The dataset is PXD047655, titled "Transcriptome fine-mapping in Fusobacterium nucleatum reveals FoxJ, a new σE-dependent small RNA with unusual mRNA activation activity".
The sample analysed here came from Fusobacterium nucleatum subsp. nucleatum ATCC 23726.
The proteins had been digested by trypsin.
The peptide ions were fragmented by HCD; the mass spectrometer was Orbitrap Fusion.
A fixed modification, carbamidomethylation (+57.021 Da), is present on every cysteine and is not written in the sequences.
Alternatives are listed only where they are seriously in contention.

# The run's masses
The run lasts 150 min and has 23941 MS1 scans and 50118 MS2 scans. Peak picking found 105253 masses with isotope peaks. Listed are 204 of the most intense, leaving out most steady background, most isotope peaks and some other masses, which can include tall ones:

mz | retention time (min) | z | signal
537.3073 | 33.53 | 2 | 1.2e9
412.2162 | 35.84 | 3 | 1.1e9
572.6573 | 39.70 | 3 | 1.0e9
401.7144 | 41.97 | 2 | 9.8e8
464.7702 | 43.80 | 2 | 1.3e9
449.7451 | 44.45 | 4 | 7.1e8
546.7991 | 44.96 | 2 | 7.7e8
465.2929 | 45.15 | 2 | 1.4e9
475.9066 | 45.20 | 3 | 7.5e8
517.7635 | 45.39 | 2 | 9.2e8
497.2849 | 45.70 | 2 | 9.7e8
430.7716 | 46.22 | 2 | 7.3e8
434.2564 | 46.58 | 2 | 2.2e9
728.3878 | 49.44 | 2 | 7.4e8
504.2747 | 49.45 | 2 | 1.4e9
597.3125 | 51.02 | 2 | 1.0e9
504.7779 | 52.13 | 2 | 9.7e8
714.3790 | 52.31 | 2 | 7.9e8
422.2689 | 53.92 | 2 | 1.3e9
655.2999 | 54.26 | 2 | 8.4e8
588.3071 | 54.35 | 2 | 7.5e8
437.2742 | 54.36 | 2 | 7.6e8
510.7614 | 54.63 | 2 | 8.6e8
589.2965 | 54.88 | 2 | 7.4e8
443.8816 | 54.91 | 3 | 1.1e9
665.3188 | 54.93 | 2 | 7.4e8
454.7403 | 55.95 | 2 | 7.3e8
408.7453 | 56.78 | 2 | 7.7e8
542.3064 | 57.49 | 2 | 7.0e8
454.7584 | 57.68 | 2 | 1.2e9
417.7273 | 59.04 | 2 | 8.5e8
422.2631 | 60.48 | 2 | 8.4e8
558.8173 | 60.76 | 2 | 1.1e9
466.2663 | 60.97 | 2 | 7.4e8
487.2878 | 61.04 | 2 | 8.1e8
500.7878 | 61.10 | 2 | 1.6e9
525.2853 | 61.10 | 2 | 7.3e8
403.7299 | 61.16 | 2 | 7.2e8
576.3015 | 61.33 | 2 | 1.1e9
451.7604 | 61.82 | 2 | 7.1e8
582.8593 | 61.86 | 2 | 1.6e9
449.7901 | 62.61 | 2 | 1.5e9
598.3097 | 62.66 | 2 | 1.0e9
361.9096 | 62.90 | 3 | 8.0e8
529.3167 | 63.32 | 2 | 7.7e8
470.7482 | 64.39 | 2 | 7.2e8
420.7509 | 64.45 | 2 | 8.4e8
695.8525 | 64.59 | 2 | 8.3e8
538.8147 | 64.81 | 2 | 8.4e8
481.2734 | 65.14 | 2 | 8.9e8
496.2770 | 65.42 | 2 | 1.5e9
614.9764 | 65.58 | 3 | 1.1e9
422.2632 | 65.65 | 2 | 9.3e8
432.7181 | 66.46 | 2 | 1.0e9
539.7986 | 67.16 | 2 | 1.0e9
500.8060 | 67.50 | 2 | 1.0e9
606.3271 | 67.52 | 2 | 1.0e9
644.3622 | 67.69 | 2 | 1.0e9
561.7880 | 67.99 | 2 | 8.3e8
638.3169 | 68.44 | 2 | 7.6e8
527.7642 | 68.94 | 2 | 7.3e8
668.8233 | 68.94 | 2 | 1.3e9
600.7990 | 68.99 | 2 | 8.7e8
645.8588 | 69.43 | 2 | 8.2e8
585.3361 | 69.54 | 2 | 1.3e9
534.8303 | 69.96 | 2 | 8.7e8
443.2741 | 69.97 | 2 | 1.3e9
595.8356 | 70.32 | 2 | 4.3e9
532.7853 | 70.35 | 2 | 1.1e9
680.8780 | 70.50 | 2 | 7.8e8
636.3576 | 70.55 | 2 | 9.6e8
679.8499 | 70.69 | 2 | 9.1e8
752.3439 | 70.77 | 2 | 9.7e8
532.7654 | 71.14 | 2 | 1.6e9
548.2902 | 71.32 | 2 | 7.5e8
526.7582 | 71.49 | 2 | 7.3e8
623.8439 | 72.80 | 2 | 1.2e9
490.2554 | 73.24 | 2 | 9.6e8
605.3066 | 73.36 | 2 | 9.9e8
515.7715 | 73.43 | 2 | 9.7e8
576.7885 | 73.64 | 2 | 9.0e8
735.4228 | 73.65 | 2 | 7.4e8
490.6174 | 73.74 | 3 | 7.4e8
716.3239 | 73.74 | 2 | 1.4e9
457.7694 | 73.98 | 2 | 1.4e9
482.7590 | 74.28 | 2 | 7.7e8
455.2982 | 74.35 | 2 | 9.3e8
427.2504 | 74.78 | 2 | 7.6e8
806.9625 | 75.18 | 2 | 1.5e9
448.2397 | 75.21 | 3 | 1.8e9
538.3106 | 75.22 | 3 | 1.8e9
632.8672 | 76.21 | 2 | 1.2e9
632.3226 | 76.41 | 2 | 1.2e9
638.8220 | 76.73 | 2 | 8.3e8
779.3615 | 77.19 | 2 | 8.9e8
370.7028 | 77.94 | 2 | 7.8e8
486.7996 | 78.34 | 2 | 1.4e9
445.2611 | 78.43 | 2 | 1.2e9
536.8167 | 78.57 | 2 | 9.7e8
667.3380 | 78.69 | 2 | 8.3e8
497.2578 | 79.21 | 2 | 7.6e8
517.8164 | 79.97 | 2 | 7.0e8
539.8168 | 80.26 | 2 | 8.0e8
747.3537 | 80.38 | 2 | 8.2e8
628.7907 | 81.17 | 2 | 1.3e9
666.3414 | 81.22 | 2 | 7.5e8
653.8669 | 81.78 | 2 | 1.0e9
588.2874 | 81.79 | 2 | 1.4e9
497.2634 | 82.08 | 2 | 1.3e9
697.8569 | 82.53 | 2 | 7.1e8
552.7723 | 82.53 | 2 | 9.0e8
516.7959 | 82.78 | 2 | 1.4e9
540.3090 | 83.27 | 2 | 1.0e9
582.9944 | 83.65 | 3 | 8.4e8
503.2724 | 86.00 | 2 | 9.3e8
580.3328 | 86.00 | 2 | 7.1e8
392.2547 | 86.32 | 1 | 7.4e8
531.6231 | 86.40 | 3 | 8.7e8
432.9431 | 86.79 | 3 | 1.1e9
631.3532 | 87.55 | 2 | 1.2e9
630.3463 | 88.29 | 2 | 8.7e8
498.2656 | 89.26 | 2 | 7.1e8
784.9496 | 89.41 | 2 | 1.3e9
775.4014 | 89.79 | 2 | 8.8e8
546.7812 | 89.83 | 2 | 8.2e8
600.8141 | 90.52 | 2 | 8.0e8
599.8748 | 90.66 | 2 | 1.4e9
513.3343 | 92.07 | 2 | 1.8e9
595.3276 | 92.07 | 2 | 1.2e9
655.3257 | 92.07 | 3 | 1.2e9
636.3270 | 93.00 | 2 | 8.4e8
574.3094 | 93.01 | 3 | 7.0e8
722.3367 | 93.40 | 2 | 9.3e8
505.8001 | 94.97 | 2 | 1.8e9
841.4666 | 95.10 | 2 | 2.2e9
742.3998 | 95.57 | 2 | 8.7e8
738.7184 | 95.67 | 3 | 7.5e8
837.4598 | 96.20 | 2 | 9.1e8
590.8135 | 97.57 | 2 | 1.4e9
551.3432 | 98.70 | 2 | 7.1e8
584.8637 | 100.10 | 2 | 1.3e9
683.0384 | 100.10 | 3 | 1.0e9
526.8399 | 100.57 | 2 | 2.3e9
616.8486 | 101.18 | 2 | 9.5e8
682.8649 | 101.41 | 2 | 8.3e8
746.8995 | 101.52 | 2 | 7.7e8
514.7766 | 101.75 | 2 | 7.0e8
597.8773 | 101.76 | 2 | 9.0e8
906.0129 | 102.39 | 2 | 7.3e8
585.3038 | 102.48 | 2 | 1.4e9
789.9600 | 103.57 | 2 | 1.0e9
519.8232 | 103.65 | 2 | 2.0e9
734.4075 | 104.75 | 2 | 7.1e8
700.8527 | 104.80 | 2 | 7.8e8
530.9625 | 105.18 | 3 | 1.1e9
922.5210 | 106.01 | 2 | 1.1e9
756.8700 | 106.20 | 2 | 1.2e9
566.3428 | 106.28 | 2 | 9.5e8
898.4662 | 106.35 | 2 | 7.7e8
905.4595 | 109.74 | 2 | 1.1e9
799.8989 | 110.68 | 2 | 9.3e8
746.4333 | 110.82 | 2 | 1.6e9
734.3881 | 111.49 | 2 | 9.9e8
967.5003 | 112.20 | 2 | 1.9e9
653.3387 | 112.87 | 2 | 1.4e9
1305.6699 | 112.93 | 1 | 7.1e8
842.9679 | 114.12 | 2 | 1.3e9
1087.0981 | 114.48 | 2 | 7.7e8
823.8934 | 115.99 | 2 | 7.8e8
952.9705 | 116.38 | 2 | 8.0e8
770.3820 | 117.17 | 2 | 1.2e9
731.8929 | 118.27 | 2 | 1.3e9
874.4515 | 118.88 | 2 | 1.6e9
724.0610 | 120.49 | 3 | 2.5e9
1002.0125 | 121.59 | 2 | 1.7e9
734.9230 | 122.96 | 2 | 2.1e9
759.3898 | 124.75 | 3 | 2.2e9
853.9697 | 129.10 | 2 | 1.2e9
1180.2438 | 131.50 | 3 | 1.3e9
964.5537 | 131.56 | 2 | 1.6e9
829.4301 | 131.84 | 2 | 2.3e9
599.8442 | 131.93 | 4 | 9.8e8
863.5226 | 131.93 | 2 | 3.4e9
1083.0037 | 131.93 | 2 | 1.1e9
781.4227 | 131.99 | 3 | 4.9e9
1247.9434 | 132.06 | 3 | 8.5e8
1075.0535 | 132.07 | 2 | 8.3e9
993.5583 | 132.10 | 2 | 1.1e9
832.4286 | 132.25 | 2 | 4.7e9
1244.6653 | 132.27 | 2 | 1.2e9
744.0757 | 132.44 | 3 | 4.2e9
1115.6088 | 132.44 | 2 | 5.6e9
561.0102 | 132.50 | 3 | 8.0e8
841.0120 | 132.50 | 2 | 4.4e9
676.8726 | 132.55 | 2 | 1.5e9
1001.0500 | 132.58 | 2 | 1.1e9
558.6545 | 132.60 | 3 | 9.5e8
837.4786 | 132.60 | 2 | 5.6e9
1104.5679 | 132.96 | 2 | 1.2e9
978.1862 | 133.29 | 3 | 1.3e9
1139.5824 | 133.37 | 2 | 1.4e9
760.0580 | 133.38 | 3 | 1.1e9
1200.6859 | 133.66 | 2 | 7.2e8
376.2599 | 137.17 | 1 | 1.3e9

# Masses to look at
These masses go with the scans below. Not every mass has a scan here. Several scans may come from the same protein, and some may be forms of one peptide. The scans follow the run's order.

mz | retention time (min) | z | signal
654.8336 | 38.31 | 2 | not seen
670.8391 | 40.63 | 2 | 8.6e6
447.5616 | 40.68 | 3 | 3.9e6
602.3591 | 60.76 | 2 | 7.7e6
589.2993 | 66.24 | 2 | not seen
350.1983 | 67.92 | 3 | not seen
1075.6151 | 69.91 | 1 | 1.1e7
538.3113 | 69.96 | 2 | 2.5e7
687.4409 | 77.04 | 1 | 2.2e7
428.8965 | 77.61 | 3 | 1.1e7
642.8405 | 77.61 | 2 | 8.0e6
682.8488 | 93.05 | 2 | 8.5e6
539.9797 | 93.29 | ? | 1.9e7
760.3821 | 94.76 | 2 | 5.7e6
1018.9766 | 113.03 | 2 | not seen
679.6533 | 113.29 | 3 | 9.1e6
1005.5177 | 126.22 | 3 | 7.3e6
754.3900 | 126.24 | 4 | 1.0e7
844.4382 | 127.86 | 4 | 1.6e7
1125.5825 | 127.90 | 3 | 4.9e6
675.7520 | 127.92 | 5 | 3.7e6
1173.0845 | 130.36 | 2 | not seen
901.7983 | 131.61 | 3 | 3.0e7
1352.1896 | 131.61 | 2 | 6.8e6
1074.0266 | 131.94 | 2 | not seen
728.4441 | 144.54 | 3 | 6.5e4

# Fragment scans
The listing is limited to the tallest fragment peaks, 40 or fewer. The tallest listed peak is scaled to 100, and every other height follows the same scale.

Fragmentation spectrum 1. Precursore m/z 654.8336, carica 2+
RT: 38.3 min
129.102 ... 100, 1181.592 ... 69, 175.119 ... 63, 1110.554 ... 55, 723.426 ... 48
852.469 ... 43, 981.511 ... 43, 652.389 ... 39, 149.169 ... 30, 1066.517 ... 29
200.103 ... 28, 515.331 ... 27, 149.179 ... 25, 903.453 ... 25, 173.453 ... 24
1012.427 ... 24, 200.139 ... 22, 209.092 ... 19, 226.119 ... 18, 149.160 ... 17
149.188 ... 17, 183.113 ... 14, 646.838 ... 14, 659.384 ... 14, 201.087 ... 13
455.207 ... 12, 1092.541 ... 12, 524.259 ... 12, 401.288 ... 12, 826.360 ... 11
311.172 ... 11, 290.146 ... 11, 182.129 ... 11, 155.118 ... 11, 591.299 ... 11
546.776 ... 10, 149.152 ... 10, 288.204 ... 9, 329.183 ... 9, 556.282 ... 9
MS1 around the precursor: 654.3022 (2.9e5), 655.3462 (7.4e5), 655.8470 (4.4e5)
Sequence: NKYEDEINKR (confidence 75%)
From: Keratin, type II cytoskeletal 1 (KRT1, P04264, Homo sapiens) (or a close relative), a common contaminant, if the peptide is right
Ion assignments: 175.119: y1; 1066.517: y8; 903.453: y7; 226.119: b2-17; 659.384: y5
Looks chimeric with: KAEEEAHNLIR/2 at m/z 655.35, with 200.139: b2; 288.204: y2; 329.183: b3; 401.288: y3; 515.331: y4; 652.389: y5; 723.426: y6; 852.469: y7; 981.511: y8; 1110.554: y9; 1181.592: y10

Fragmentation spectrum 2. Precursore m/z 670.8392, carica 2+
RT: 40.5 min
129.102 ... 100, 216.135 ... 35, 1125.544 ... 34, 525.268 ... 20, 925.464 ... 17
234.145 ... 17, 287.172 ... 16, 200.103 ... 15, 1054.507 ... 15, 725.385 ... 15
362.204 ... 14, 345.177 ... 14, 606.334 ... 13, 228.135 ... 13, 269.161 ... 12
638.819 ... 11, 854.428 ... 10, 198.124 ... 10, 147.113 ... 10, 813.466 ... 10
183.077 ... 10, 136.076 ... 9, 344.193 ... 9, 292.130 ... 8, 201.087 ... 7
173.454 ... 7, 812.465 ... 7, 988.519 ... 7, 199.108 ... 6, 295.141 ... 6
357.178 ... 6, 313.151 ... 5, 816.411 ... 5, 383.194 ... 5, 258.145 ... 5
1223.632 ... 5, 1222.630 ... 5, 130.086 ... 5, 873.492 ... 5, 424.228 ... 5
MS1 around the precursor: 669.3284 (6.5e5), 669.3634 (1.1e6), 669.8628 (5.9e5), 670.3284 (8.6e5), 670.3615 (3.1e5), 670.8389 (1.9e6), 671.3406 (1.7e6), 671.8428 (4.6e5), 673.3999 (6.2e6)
Sequence: SKAEAESLYQSK (confidence 99%)
From: Keratin, type II cytoskeletal 1 (KRT1, P04264, Homo sapiens) (or a close relative), a common contaminant
Ion assignments: 129.102: y1-18; 216.135: b2; 1125.544: y10; 525.268: y4; 925.464: y8; 234.145: y2; 287.172: b3; 1054.507: y9; 725.385: y6; 362.204: y3; 345.177: y3-17; 269.161: b3-18; 854.428: y7; 198.124: b2-18; 147.113: y1; 183.077: int. AE-18; 136.076: Imm-Y; 344.193: y3-18; 292.130: int. YQ; 201.087: int. AE; 199.108: b2-17; 816.411: b8; 130.086: y1-17

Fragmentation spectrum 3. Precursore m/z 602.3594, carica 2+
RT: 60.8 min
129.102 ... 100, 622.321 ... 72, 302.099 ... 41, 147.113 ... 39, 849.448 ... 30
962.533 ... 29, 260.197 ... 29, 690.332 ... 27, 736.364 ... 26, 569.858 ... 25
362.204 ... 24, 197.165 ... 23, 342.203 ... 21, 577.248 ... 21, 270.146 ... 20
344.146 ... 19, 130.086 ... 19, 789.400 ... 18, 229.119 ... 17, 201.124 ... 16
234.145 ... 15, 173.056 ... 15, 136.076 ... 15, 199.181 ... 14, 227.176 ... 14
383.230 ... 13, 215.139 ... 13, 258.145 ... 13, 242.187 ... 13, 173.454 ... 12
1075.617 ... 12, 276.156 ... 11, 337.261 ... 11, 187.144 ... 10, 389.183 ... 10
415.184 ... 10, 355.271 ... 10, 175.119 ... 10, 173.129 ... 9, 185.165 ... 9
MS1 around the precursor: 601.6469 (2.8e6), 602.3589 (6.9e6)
Sequence: KLILNPYGASK (confidence 99%)
From: Heptosyltransferase (HMPREF0397_0426, D5RB41)
Ion assignments: 129.102: y1-18; 622.321: y6; 147.113: y1; 849.448: y8; 962.533: y9; 736.364: y7; 362.204: y4; 130.086: y1-17; 234.145: y2; 136.076: Imm-Y; 242.187: b2; 1075.617: y10; 337.261: b3-18; 389.183: int. PYGA; 355.271: b3

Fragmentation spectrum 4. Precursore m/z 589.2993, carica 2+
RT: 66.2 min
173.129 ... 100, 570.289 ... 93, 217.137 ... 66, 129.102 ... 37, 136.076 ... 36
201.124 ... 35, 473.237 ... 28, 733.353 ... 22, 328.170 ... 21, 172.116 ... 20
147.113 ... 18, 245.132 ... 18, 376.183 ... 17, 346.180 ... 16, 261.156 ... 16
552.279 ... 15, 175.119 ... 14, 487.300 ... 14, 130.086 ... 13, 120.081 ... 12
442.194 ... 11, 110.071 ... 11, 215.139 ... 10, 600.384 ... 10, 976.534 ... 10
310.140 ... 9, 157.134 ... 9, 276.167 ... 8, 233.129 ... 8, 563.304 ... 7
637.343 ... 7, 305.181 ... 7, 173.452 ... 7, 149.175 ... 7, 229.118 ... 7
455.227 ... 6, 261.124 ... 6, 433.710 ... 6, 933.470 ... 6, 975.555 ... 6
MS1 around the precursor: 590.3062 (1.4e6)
Sequence: MITVYPPN(+0.98)GGK (confidence 99%)
From: Heptosyltransferase (HMPREF0397_0426, D5RB41)
Ion assignments: 173.129: int. TV-28; 570.289: y6; 217.137: a2; 129.102: y1-18; 136.076: Imm-Y; 201.124: int. TV; 473.237: y5; 733.353: y7; 328.170: b3-18; 147.113: y1; 245.132: b2; 376.183: y4; 346.180: b3; 261.156: y3; 130.086: y1-17; 215.139: int. IT; 310.140: int. PPN(+0.98); 233.129: int. YP-28; 261.124: int. YP; 933.470: y9

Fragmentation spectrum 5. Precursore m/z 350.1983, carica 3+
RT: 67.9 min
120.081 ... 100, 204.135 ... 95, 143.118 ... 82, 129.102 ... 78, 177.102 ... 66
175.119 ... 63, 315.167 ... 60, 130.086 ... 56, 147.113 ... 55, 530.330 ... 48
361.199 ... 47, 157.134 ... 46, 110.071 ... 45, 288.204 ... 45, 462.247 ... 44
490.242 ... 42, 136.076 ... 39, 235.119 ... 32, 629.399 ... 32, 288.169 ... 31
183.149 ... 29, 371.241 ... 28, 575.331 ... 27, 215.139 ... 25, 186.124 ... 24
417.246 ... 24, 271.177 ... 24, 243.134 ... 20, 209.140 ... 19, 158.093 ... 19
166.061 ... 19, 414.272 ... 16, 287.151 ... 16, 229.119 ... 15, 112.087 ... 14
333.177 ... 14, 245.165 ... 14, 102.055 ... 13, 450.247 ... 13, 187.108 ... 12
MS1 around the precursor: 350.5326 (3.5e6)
Sequence: GFREILEGK (confidence 99%)
From: ATP synthase subunit beta (atpD, Q8RGE2)
Ion assignments: 120.081: Imm-F; 204.135: y2; 129.102: y1-18; 177.102: a2; 315.167: y3-18; 130.086: y1-17; 147.113: y1; 361.199: b3; 462.247: a4; 490.242: b4; 186.124: y2-18; 112.087: Imm-R-17; 333.177: y3; 102.055: Imm-E; 187.108: y2-17

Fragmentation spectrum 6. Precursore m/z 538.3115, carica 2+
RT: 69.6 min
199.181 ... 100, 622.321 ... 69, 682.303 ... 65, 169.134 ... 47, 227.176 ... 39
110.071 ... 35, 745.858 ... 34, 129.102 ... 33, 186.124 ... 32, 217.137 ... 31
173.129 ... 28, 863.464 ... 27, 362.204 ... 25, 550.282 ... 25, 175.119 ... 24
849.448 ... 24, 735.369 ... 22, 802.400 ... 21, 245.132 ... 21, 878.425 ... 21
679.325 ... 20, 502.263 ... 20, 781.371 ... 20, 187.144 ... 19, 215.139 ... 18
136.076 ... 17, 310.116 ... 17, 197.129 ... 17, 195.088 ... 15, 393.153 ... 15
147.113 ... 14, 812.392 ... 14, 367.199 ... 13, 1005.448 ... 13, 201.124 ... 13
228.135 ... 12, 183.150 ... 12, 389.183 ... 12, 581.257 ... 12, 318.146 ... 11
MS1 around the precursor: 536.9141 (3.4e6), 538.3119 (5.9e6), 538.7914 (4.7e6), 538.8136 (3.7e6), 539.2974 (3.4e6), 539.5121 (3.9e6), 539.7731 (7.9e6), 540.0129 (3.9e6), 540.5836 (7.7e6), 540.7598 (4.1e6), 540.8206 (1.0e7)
Against scan 3, this peptide measures about 128.10 Da lighter. The peaks in common include that scan's y1, y4, y6 and y8. Shifted by that mass: scan 3's b3 to 227.176 (b2 here).
Sequence: LILNPYGASK (confidence 90%)
From: Heptosyltransferase (HMPREF0397_0426, D5RB41)
Ion assignments: 199.181: a2; 622.321: y6; 227.176: b2; 129.102: y1-18; 362.204: y4; 849.448: y8; 136.076: Imm-Y; 147.113: y1; 389.183: int. PYGA; 318.146: int. PYG

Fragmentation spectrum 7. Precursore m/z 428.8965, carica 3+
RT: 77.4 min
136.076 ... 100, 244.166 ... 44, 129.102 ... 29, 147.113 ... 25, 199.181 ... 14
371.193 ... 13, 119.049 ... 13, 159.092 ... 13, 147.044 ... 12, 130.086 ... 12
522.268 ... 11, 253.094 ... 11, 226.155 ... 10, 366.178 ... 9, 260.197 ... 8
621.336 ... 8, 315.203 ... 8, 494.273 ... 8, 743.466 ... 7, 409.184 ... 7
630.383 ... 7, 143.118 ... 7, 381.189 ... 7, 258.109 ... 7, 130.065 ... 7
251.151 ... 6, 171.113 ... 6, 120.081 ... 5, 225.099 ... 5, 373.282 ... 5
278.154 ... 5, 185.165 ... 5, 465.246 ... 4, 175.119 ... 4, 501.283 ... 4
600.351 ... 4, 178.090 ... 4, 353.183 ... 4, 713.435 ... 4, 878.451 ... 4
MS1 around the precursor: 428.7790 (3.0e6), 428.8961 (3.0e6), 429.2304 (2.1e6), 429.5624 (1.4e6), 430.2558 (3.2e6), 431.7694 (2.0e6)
Sequence: YGVDHLVWAPK (confidence 99%)
From: Heptosyltransferase (HMPREF0397_0426, D5RB41)
Ion assignments: 136.076: Imm-Y; 244.166: y2; 129.102: y1-18; 147.113: y1; 159.092: Imm-W; 130.086: y1-17; 253.094: int. DH; 226.155: y2-18; 366.178: int. DHL; 315.203: y3; 409.184: int. GVDH; 251.151: int. HL; 225.099: int. DH-28; 465.246: int. VDHL; 501.283: y4; 600.351: y5; 713.435: y6

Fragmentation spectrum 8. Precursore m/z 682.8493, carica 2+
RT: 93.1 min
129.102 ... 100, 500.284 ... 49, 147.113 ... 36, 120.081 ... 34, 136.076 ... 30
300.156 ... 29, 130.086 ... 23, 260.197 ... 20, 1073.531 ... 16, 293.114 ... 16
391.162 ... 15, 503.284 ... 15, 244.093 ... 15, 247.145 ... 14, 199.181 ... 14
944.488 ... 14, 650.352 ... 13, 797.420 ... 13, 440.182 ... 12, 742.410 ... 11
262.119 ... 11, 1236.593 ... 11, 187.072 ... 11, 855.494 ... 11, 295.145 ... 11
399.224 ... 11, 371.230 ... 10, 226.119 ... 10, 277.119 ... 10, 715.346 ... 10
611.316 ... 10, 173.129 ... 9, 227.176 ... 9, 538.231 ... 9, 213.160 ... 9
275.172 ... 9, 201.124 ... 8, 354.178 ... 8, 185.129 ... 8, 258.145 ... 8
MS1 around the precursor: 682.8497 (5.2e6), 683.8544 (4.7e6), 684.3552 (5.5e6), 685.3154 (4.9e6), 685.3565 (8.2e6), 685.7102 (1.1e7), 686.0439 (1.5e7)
Sequence: KYEFFFNEIK (confidence 99%)
From: Heptosyltransferase (HMPREF0397_0426, D5RB41)
Ion assignments: 129.102: y1-18; 147.113: y1; 120.081: Imm-F; 136.076: Imm-Y; 130.086: y1-17; 260.197: y2; 1073.531: y8; 391.162: int. FNE; 503.284: y4; 944.488: y7; 650.352: y5; 797.420: y6; 440.182: int. YEF; 1236.593: y9; 371.230: y3-18; 715.346: b5; 538.231: int. FFNE

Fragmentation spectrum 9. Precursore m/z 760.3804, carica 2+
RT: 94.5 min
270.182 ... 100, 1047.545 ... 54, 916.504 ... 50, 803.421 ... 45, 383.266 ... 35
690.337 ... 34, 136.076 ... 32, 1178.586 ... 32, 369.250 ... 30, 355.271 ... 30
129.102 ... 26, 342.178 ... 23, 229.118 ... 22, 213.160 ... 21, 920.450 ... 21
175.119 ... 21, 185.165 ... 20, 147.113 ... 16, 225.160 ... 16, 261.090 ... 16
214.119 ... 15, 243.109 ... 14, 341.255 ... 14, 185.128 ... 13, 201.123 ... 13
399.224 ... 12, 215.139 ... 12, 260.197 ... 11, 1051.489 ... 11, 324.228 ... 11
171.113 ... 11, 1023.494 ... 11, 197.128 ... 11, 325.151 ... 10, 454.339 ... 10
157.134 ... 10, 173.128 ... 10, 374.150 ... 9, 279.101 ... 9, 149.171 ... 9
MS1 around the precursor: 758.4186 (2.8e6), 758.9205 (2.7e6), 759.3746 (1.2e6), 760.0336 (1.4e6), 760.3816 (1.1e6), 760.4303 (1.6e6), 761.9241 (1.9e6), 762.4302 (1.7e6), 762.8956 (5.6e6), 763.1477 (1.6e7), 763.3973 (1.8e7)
Sequence: VNQMMLINLCGAR (confidence 99%)
From: Heptosyltransferase (HMPREF0397_0426, D5RB41)
Ion assignments: 1047.545: y9; 916.504: y8; 803.421: y7; 690.337: y6; 1178.586: y10; 342.178: b3; 175.119: y1; 214.119: b2; 325.151: b3-17; 374.150: int. NQM

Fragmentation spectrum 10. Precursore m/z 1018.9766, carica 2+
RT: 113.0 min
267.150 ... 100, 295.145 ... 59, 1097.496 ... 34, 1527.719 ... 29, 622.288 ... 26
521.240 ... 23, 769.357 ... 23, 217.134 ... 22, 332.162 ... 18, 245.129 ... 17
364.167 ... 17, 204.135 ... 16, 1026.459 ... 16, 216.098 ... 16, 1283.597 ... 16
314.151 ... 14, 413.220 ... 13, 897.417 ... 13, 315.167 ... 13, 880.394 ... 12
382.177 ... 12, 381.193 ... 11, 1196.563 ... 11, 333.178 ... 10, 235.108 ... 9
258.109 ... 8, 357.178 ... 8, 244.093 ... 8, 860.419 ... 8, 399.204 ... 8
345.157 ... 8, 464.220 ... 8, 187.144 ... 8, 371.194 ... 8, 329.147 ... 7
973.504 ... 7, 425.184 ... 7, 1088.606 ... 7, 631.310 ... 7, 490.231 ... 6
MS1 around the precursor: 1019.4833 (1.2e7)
Sequence: FFSQPFSVAEQFTGMEGK (confidence 99%)
From: ATP synthase subunit beta (atpD, Q8RGE2)
Ion assignments: 267.150: a2; 295.145: b2; 1097.496: y10; 1527.719: y14; 622.288: y6; 521.240: y5; 769.357: y7; 217.134: int. PF-28; 332.162: int. PFS; 245.129: int. PF; 364.167: b3-18; 204.135: y2; 1026.459: y9; 216.098: int. SQ; 1283.597: y12; 314.151: int. PFS-18; 897.417: y8; 315.167: y3-18; 880.394: y8-17; 382.177: b3; 1196.563: y11; 333.178: y3; 235.108: int. FS; 258.109: int. EQ; 464.220: y4; 329.147: int. AEQ; 631.310: int. PFSVAE

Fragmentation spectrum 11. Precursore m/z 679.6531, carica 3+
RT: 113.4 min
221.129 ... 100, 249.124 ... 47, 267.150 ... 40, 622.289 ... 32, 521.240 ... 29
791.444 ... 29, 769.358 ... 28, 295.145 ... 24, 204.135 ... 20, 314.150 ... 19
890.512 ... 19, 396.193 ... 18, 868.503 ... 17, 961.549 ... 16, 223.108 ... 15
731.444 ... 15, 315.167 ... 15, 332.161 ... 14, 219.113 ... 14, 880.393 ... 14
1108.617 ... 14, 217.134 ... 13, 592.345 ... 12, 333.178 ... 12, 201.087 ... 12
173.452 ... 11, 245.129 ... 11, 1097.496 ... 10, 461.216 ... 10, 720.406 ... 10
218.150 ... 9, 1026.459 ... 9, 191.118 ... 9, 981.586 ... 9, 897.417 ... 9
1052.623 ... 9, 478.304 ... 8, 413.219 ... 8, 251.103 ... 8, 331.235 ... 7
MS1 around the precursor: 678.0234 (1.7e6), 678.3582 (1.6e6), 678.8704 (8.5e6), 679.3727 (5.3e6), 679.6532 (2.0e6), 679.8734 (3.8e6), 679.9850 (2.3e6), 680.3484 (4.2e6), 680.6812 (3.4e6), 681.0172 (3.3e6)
The same neutral mass as scan 10, in a different charge state and at about the same time. Recurring here: scan 10's y2, y3, y5, y6, y7, y8, y9 and y10.
Sequence: FFSQPFSVAEQFTGMEGK (confidence 99%)
From: ATP synthase subunit beta (atpD, Q8RGE2)
Ion assignments: 267.150: a2; 622.289: y6; 521.240: y5; 769.358: y7; 295.145: b2; 204.135: y2; 314.150: int. PFS-18; 315.167: y3-18; 332.161: int. PFS; 880.393: y8-17; 333.178: y3; 1097.496: y10; 1026.459: y9; 897.417: y8
Looks chimeric with: YSYEALEMALHSLDIKR/3 at m/z 680.35, with 251.103: b2; 731.444: y6; 868.503: y7; 981.586: y8; 1052.623: y9

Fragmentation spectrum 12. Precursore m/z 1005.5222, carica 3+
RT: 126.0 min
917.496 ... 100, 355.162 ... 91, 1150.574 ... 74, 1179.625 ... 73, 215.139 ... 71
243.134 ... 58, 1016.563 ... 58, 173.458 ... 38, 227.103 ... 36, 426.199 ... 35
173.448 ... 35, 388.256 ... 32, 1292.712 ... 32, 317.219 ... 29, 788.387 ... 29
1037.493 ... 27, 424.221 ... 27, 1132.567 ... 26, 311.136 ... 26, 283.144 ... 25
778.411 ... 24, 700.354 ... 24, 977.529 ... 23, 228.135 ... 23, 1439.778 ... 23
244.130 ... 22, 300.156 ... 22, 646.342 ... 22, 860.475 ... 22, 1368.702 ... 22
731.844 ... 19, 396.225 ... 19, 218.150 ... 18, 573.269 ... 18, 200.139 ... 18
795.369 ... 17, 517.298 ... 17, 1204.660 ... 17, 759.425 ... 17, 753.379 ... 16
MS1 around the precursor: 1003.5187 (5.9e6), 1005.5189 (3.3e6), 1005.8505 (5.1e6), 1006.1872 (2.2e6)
Sequence: EILEGKHDDIPEQAFLYVGTIEEAVAK (confidence 99%)
From: ATP synthase subunit beta (atpD, Q8RGE2)
Ion assignments: 917.496: y9; 355.162: int. PEQ; 1150.574: b10; 1179.625: y11; 215.139: a2; 243.134: b2; 1016.563: y10; 227.103: int. PE; 426.199: int. PEQA; 388.256: y4; 1292.712: y12; 317.219: y3; 788.387: b14^2+; 1037.493: b9; 424.221: int. FLY; 1132.567: b10-18; 1439.778: y13; 300.156: int. LEG; 646.342: y6; 860.475: y8; 218.150: y2; 573.269: int. PEQAF; 200.139: y2-18; 517.298: y5; 759.425: y7

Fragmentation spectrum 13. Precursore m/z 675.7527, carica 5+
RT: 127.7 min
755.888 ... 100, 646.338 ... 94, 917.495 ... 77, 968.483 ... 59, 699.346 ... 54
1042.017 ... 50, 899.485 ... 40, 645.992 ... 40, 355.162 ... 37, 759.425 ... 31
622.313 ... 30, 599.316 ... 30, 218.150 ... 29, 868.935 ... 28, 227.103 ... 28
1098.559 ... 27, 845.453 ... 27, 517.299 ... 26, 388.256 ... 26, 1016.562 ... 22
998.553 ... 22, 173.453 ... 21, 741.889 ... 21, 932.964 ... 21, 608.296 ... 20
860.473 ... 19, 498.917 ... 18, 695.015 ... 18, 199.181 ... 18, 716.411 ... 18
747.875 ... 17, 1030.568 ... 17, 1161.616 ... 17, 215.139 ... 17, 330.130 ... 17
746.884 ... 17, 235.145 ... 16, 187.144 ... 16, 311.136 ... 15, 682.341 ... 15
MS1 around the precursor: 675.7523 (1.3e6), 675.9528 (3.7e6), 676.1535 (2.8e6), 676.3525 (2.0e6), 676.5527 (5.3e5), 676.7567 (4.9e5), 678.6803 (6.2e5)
Against scan 12, the neutral mass is about 360.18 Da heavier. Recurring here: that scan's y2, y4, y5, y6, y7, y8, y9 and y10. Moved by the same mass, divided by the ion's charge: that scan's b14^2+ to 968.483 (b17^2+ here).
Sequence: GFREILEGKHDDIPEQAFLYVGTIEEAVAK (confidence 99%)
From: ATP synthase subunit beta (atpD, Q8RGE2)
Ion assignments: 755.888: b13^2+; 646.338: y6; 917.495: y9; 968.483: b17^2+; 699.346: b12^2+; 1042.017: b18^2+; 899.485: y9-18; 645.992: b17^3+; 355.162: int. PEQ; 759.425: y7; 622.313: b16^3+; 218.150: y2; 868.935: b15^2+; 227.103: int. PE; 1098.559: b19^2+; 845.453: b7; 517.299: y5; 388.256: y4; 1016.562: y10; 998.553: y10-18; 932.964: b16^2+; 860.473: y8; 695.015: b18^3+; 716.411: b6; 1030.568: b9; 1161.616: y11-18; 215.139: int. TI; 330.130: int. EEA; 746.884: b13-18^2+; 187.144: int. TI-28

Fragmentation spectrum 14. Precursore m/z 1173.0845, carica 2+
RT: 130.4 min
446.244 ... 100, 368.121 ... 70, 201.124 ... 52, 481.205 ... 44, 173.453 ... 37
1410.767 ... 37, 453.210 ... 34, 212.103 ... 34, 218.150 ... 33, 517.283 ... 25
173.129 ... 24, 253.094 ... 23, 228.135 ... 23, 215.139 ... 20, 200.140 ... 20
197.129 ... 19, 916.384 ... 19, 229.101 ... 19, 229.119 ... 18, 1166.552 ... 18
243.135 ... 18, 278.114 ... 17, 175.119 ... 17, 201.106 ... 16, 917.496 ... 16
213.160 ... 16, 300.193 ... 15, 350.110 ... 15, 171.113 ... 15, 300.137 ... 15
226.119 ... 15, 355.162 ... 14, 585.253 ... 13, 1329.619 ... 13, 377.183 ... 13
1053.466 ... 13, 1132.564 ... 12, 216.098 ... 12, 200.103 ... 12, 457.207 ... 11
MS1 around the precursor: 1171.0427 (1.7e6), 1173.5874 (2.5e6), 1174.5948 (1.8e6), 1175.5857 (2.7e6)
Sequence: HDDIPEQAFLYVGTIEEAVAK (confidence 90%)
From: ATP synthase subunit beta (atpD, Q8RGE2)
Ion assignments: 368.121: b3; 201.124: y2-17; 481.205: b4; 453.210: a4; 218.150: y2; 253.094: b2; 200.140: y2-18; 1166.552: b10; 917.496: y9; 300.193: y3-17; 350.110: b3-18; 355.162: int. PEQ; 1329.619: b11; 1053.466: b9

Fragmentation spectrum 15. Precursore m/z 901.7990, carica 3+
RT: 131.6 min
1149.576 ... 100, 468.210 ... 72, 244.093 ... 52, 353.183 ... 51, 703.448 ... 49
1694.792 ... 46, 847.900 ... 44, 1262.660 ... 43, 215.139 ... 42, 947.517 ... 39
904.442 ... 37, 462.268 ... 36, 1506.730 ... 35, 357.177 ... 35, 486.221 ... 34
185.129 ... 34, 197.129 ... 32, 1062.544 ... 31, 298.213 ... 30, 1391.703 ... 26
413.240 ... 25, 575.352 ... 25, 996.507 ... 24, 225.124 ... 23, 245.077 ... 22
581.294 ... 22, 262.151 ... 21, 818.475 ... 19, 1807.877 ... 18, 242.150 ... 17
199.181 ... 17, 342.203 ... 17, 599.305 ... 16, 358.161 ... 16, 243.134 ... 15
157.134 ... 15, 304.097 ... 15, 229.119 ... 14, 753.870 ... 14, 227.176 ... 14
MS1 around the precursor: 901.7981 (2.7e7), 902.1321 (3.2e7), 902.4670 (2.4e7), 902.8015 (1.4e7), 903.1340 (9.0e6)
Sequence: ELQDIIAILGMDELSDEDKLTVSR (confidence 99%)
From: ATP synthase subunit beta (atpD, Q8RGE2)
Ion assignments: 1149.576: y10; 468.210: b4-18; 244.093: int. QD; 353.183: b3-18; 703.448: y6; 1694.792: y15; 847.900: y15^2+; 1262.660: y11; 215.139: a2; 947.517: y8; 904.442: y16^2+; 462.268: y4; 1506.730: y13; 357.177: int. LQD; 486.221: b4; 185.129: int. IA; 1062.544: y9; 298.213: int. IIA; 1391.703: y12; 413.240: int. DIIA; 575.352: y5; 996.507: y18^2+; 225.124: b2-18; 245.077: int. DE; 581.294: b5-18; 262.151: y2; 818.475: y7; 1807.877: y16; 242.150: int. LQ; 199.181: int. II-28; 342.203: int. DII; 599.305: b5; 358.161: int. DEL; 243.134: b2; 157.134: int. IA-28; 304.097: int. GMD; 229.119: int. DI; 753.870: y13^2+; 227.176: int. II

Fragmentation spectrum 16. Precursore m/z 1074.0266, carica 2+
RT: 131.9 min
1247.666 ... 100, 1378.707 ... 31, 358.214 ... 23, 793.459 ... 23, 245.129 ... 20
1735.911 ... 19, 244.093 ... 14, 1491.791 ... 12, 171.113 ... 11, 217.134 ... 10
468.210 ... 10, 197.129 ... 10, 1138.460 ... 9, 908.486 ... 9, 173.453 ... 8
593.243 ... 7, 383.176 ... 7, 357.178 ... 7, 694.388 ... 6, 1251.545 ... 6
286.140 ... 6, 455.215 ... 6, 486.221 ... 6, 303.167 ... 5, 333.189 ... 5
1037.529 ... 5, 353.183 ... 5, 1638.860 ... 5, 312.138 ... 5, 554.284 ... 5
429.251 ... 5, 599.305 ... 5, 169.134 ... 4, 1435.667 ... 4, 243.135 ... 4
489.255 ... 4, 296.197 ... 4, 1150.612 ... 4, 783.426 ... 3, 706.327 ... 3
Relative to scan 15, this peptide measures about 556.34 Da lighter. Shared peaks include scan 15's b2, b4 and b5. Moved by the same mass: scan 15's y10 to 593.243 (y5 here), y11 to 706.327 (y6 here), y15 to 1138.460 (y10 here), y16 to 1251.545 (y11 here).
Sequence: ELQDIIAILGMDELSDEDK (confidence 99%)
From: ATP synthase subunit beta (atpD, Q8RGE2)
Ion assignments: 468.210: b4-18; 1138.460: y10; 593.243: y5; 1251.545: y11; 486.221: b4; 353.183: b3-18; 599.305: b5; 1435.667: y13; 243.135: b2; 783.426: b7; 706.327: y6

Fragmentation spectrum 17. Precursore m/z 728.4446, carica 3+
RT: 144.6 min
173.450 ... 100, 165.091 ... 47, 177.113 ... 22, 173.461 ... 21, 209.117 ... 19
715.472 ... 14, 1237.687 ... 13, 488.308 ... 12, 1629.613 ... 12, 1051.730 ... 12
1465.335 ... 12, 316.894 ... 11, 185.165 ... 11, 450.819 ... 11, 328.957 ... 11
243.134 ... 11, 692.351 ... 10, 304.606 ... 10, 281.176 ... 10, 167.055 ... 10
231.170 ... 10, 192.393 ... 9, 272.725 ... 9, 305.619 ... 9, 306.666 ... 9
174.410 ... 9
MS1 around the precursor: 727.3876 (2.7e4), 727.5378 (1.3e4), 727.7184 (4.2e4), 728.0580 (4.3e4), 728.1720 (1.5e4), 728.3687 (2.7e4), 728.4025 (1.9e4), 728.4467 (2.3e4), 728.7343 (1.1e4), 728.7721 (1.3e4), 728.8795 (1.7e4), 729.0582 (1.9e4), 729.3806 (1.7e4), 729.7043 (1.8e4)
Sequence: not identified

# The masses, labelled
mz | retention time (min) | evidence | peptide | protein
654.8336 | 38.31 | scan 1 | NKYEDEINKR (uncertain) | KRT1 of Homo sapiens (or a close relative), a contaminant, if the peptide is right
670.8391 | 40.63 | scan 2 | SKAEAESLYQSK | KRT1 of Homo sapiens (or a close relative), a contaminant
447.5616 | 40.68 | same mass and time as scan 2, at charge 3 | SKAEAESLYQSK | KRT1 of Homo sapiens (or a close relative), a contaminant
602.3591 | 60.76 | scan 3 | KLILNPYGASK | Heptosyltransferase (D5RB41)
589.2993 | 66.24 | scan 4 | MITVYPPN(+0.98)GGK | Heptosyltransferase (D5RB41)
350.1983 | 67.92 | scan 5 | GFREILEGK | atpD
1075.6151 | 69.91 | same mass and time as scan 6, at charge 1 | LILNPYGASK | Heptosyltransferase (D5RB41)
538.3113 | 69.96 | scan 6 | LILNPYGASK | Heptosyltransferase (D5RB41)
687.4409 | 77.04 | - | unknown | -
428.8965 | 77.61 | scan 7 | YGVDHLVWAPK | Heptosyltransferase (D5RB41)
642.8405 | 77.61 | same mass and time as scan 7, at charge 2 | YGVDHLVWAPK | Heptosyltransferase (D5RB41)
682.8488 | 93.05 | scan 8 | KYEFFFNEIK | Heptosyltransferase (D5RB41)
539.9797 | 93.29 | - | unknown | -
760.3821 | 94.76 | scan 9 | VNQMMLINLCGAR | Heptosyltransferase (D5RB41)
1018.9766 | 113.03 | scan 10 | FFSQPFSVAEQFTGMEGK | atpD
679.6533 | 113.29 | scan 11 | FFSQPFSVAEQFTGMEGK | atpD
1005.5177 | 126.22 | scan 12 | EILEGKHDDIPEQAFLYVGTIEEAVAK | atpD
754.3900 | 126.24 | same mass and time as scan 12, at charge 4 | EILEGKHDDIPEQAFLYVGTIEEAVAK | atpD
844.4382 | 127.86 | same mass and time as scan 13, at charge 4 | GFREILEGKHDDIPEQAFLYVGTIEEAVAK | atpD
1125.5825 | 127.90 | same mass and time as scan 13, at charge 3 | GFREILEGKHDDIPEQAFLYVGTIEEAVAK | atpD
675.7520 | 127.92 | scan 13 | GFREILEGKHDDIPEQAFLYVGTIEEAVAK | atpD
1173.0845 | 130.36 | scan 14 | HDDIPEQAFLYVGTIEEAVAK | atpD
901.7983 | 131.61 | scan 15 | ELQDIIAILGMDELSDEDKLTVSR | atpD
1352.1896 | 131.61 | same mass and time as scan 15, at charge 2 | ELQDIIAILGMDELSDEDKLTVSR | atpD
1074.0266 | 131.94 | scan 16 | ELQDIIAILGMDELSDEDK | atpD
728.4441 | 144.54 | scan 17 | unknown | -

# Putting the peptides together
- Scans 3, 4, 6, 7, 8 and 9: 6 peptides of Heptosyltransferase (HMPREF0397_0426, D5RB41). These scans cover residues 137-149, 209-218, 222-232 and 317-338 of its 379 residues.
- Scans 5, 10, 11, 12, 13, 14, 15 and 16: 7 peptides of ATP synthase subunit beta (atpD, Q8RGE2). These scans cover residues 370-393, 400-417 and 427-456 of its 462 residues.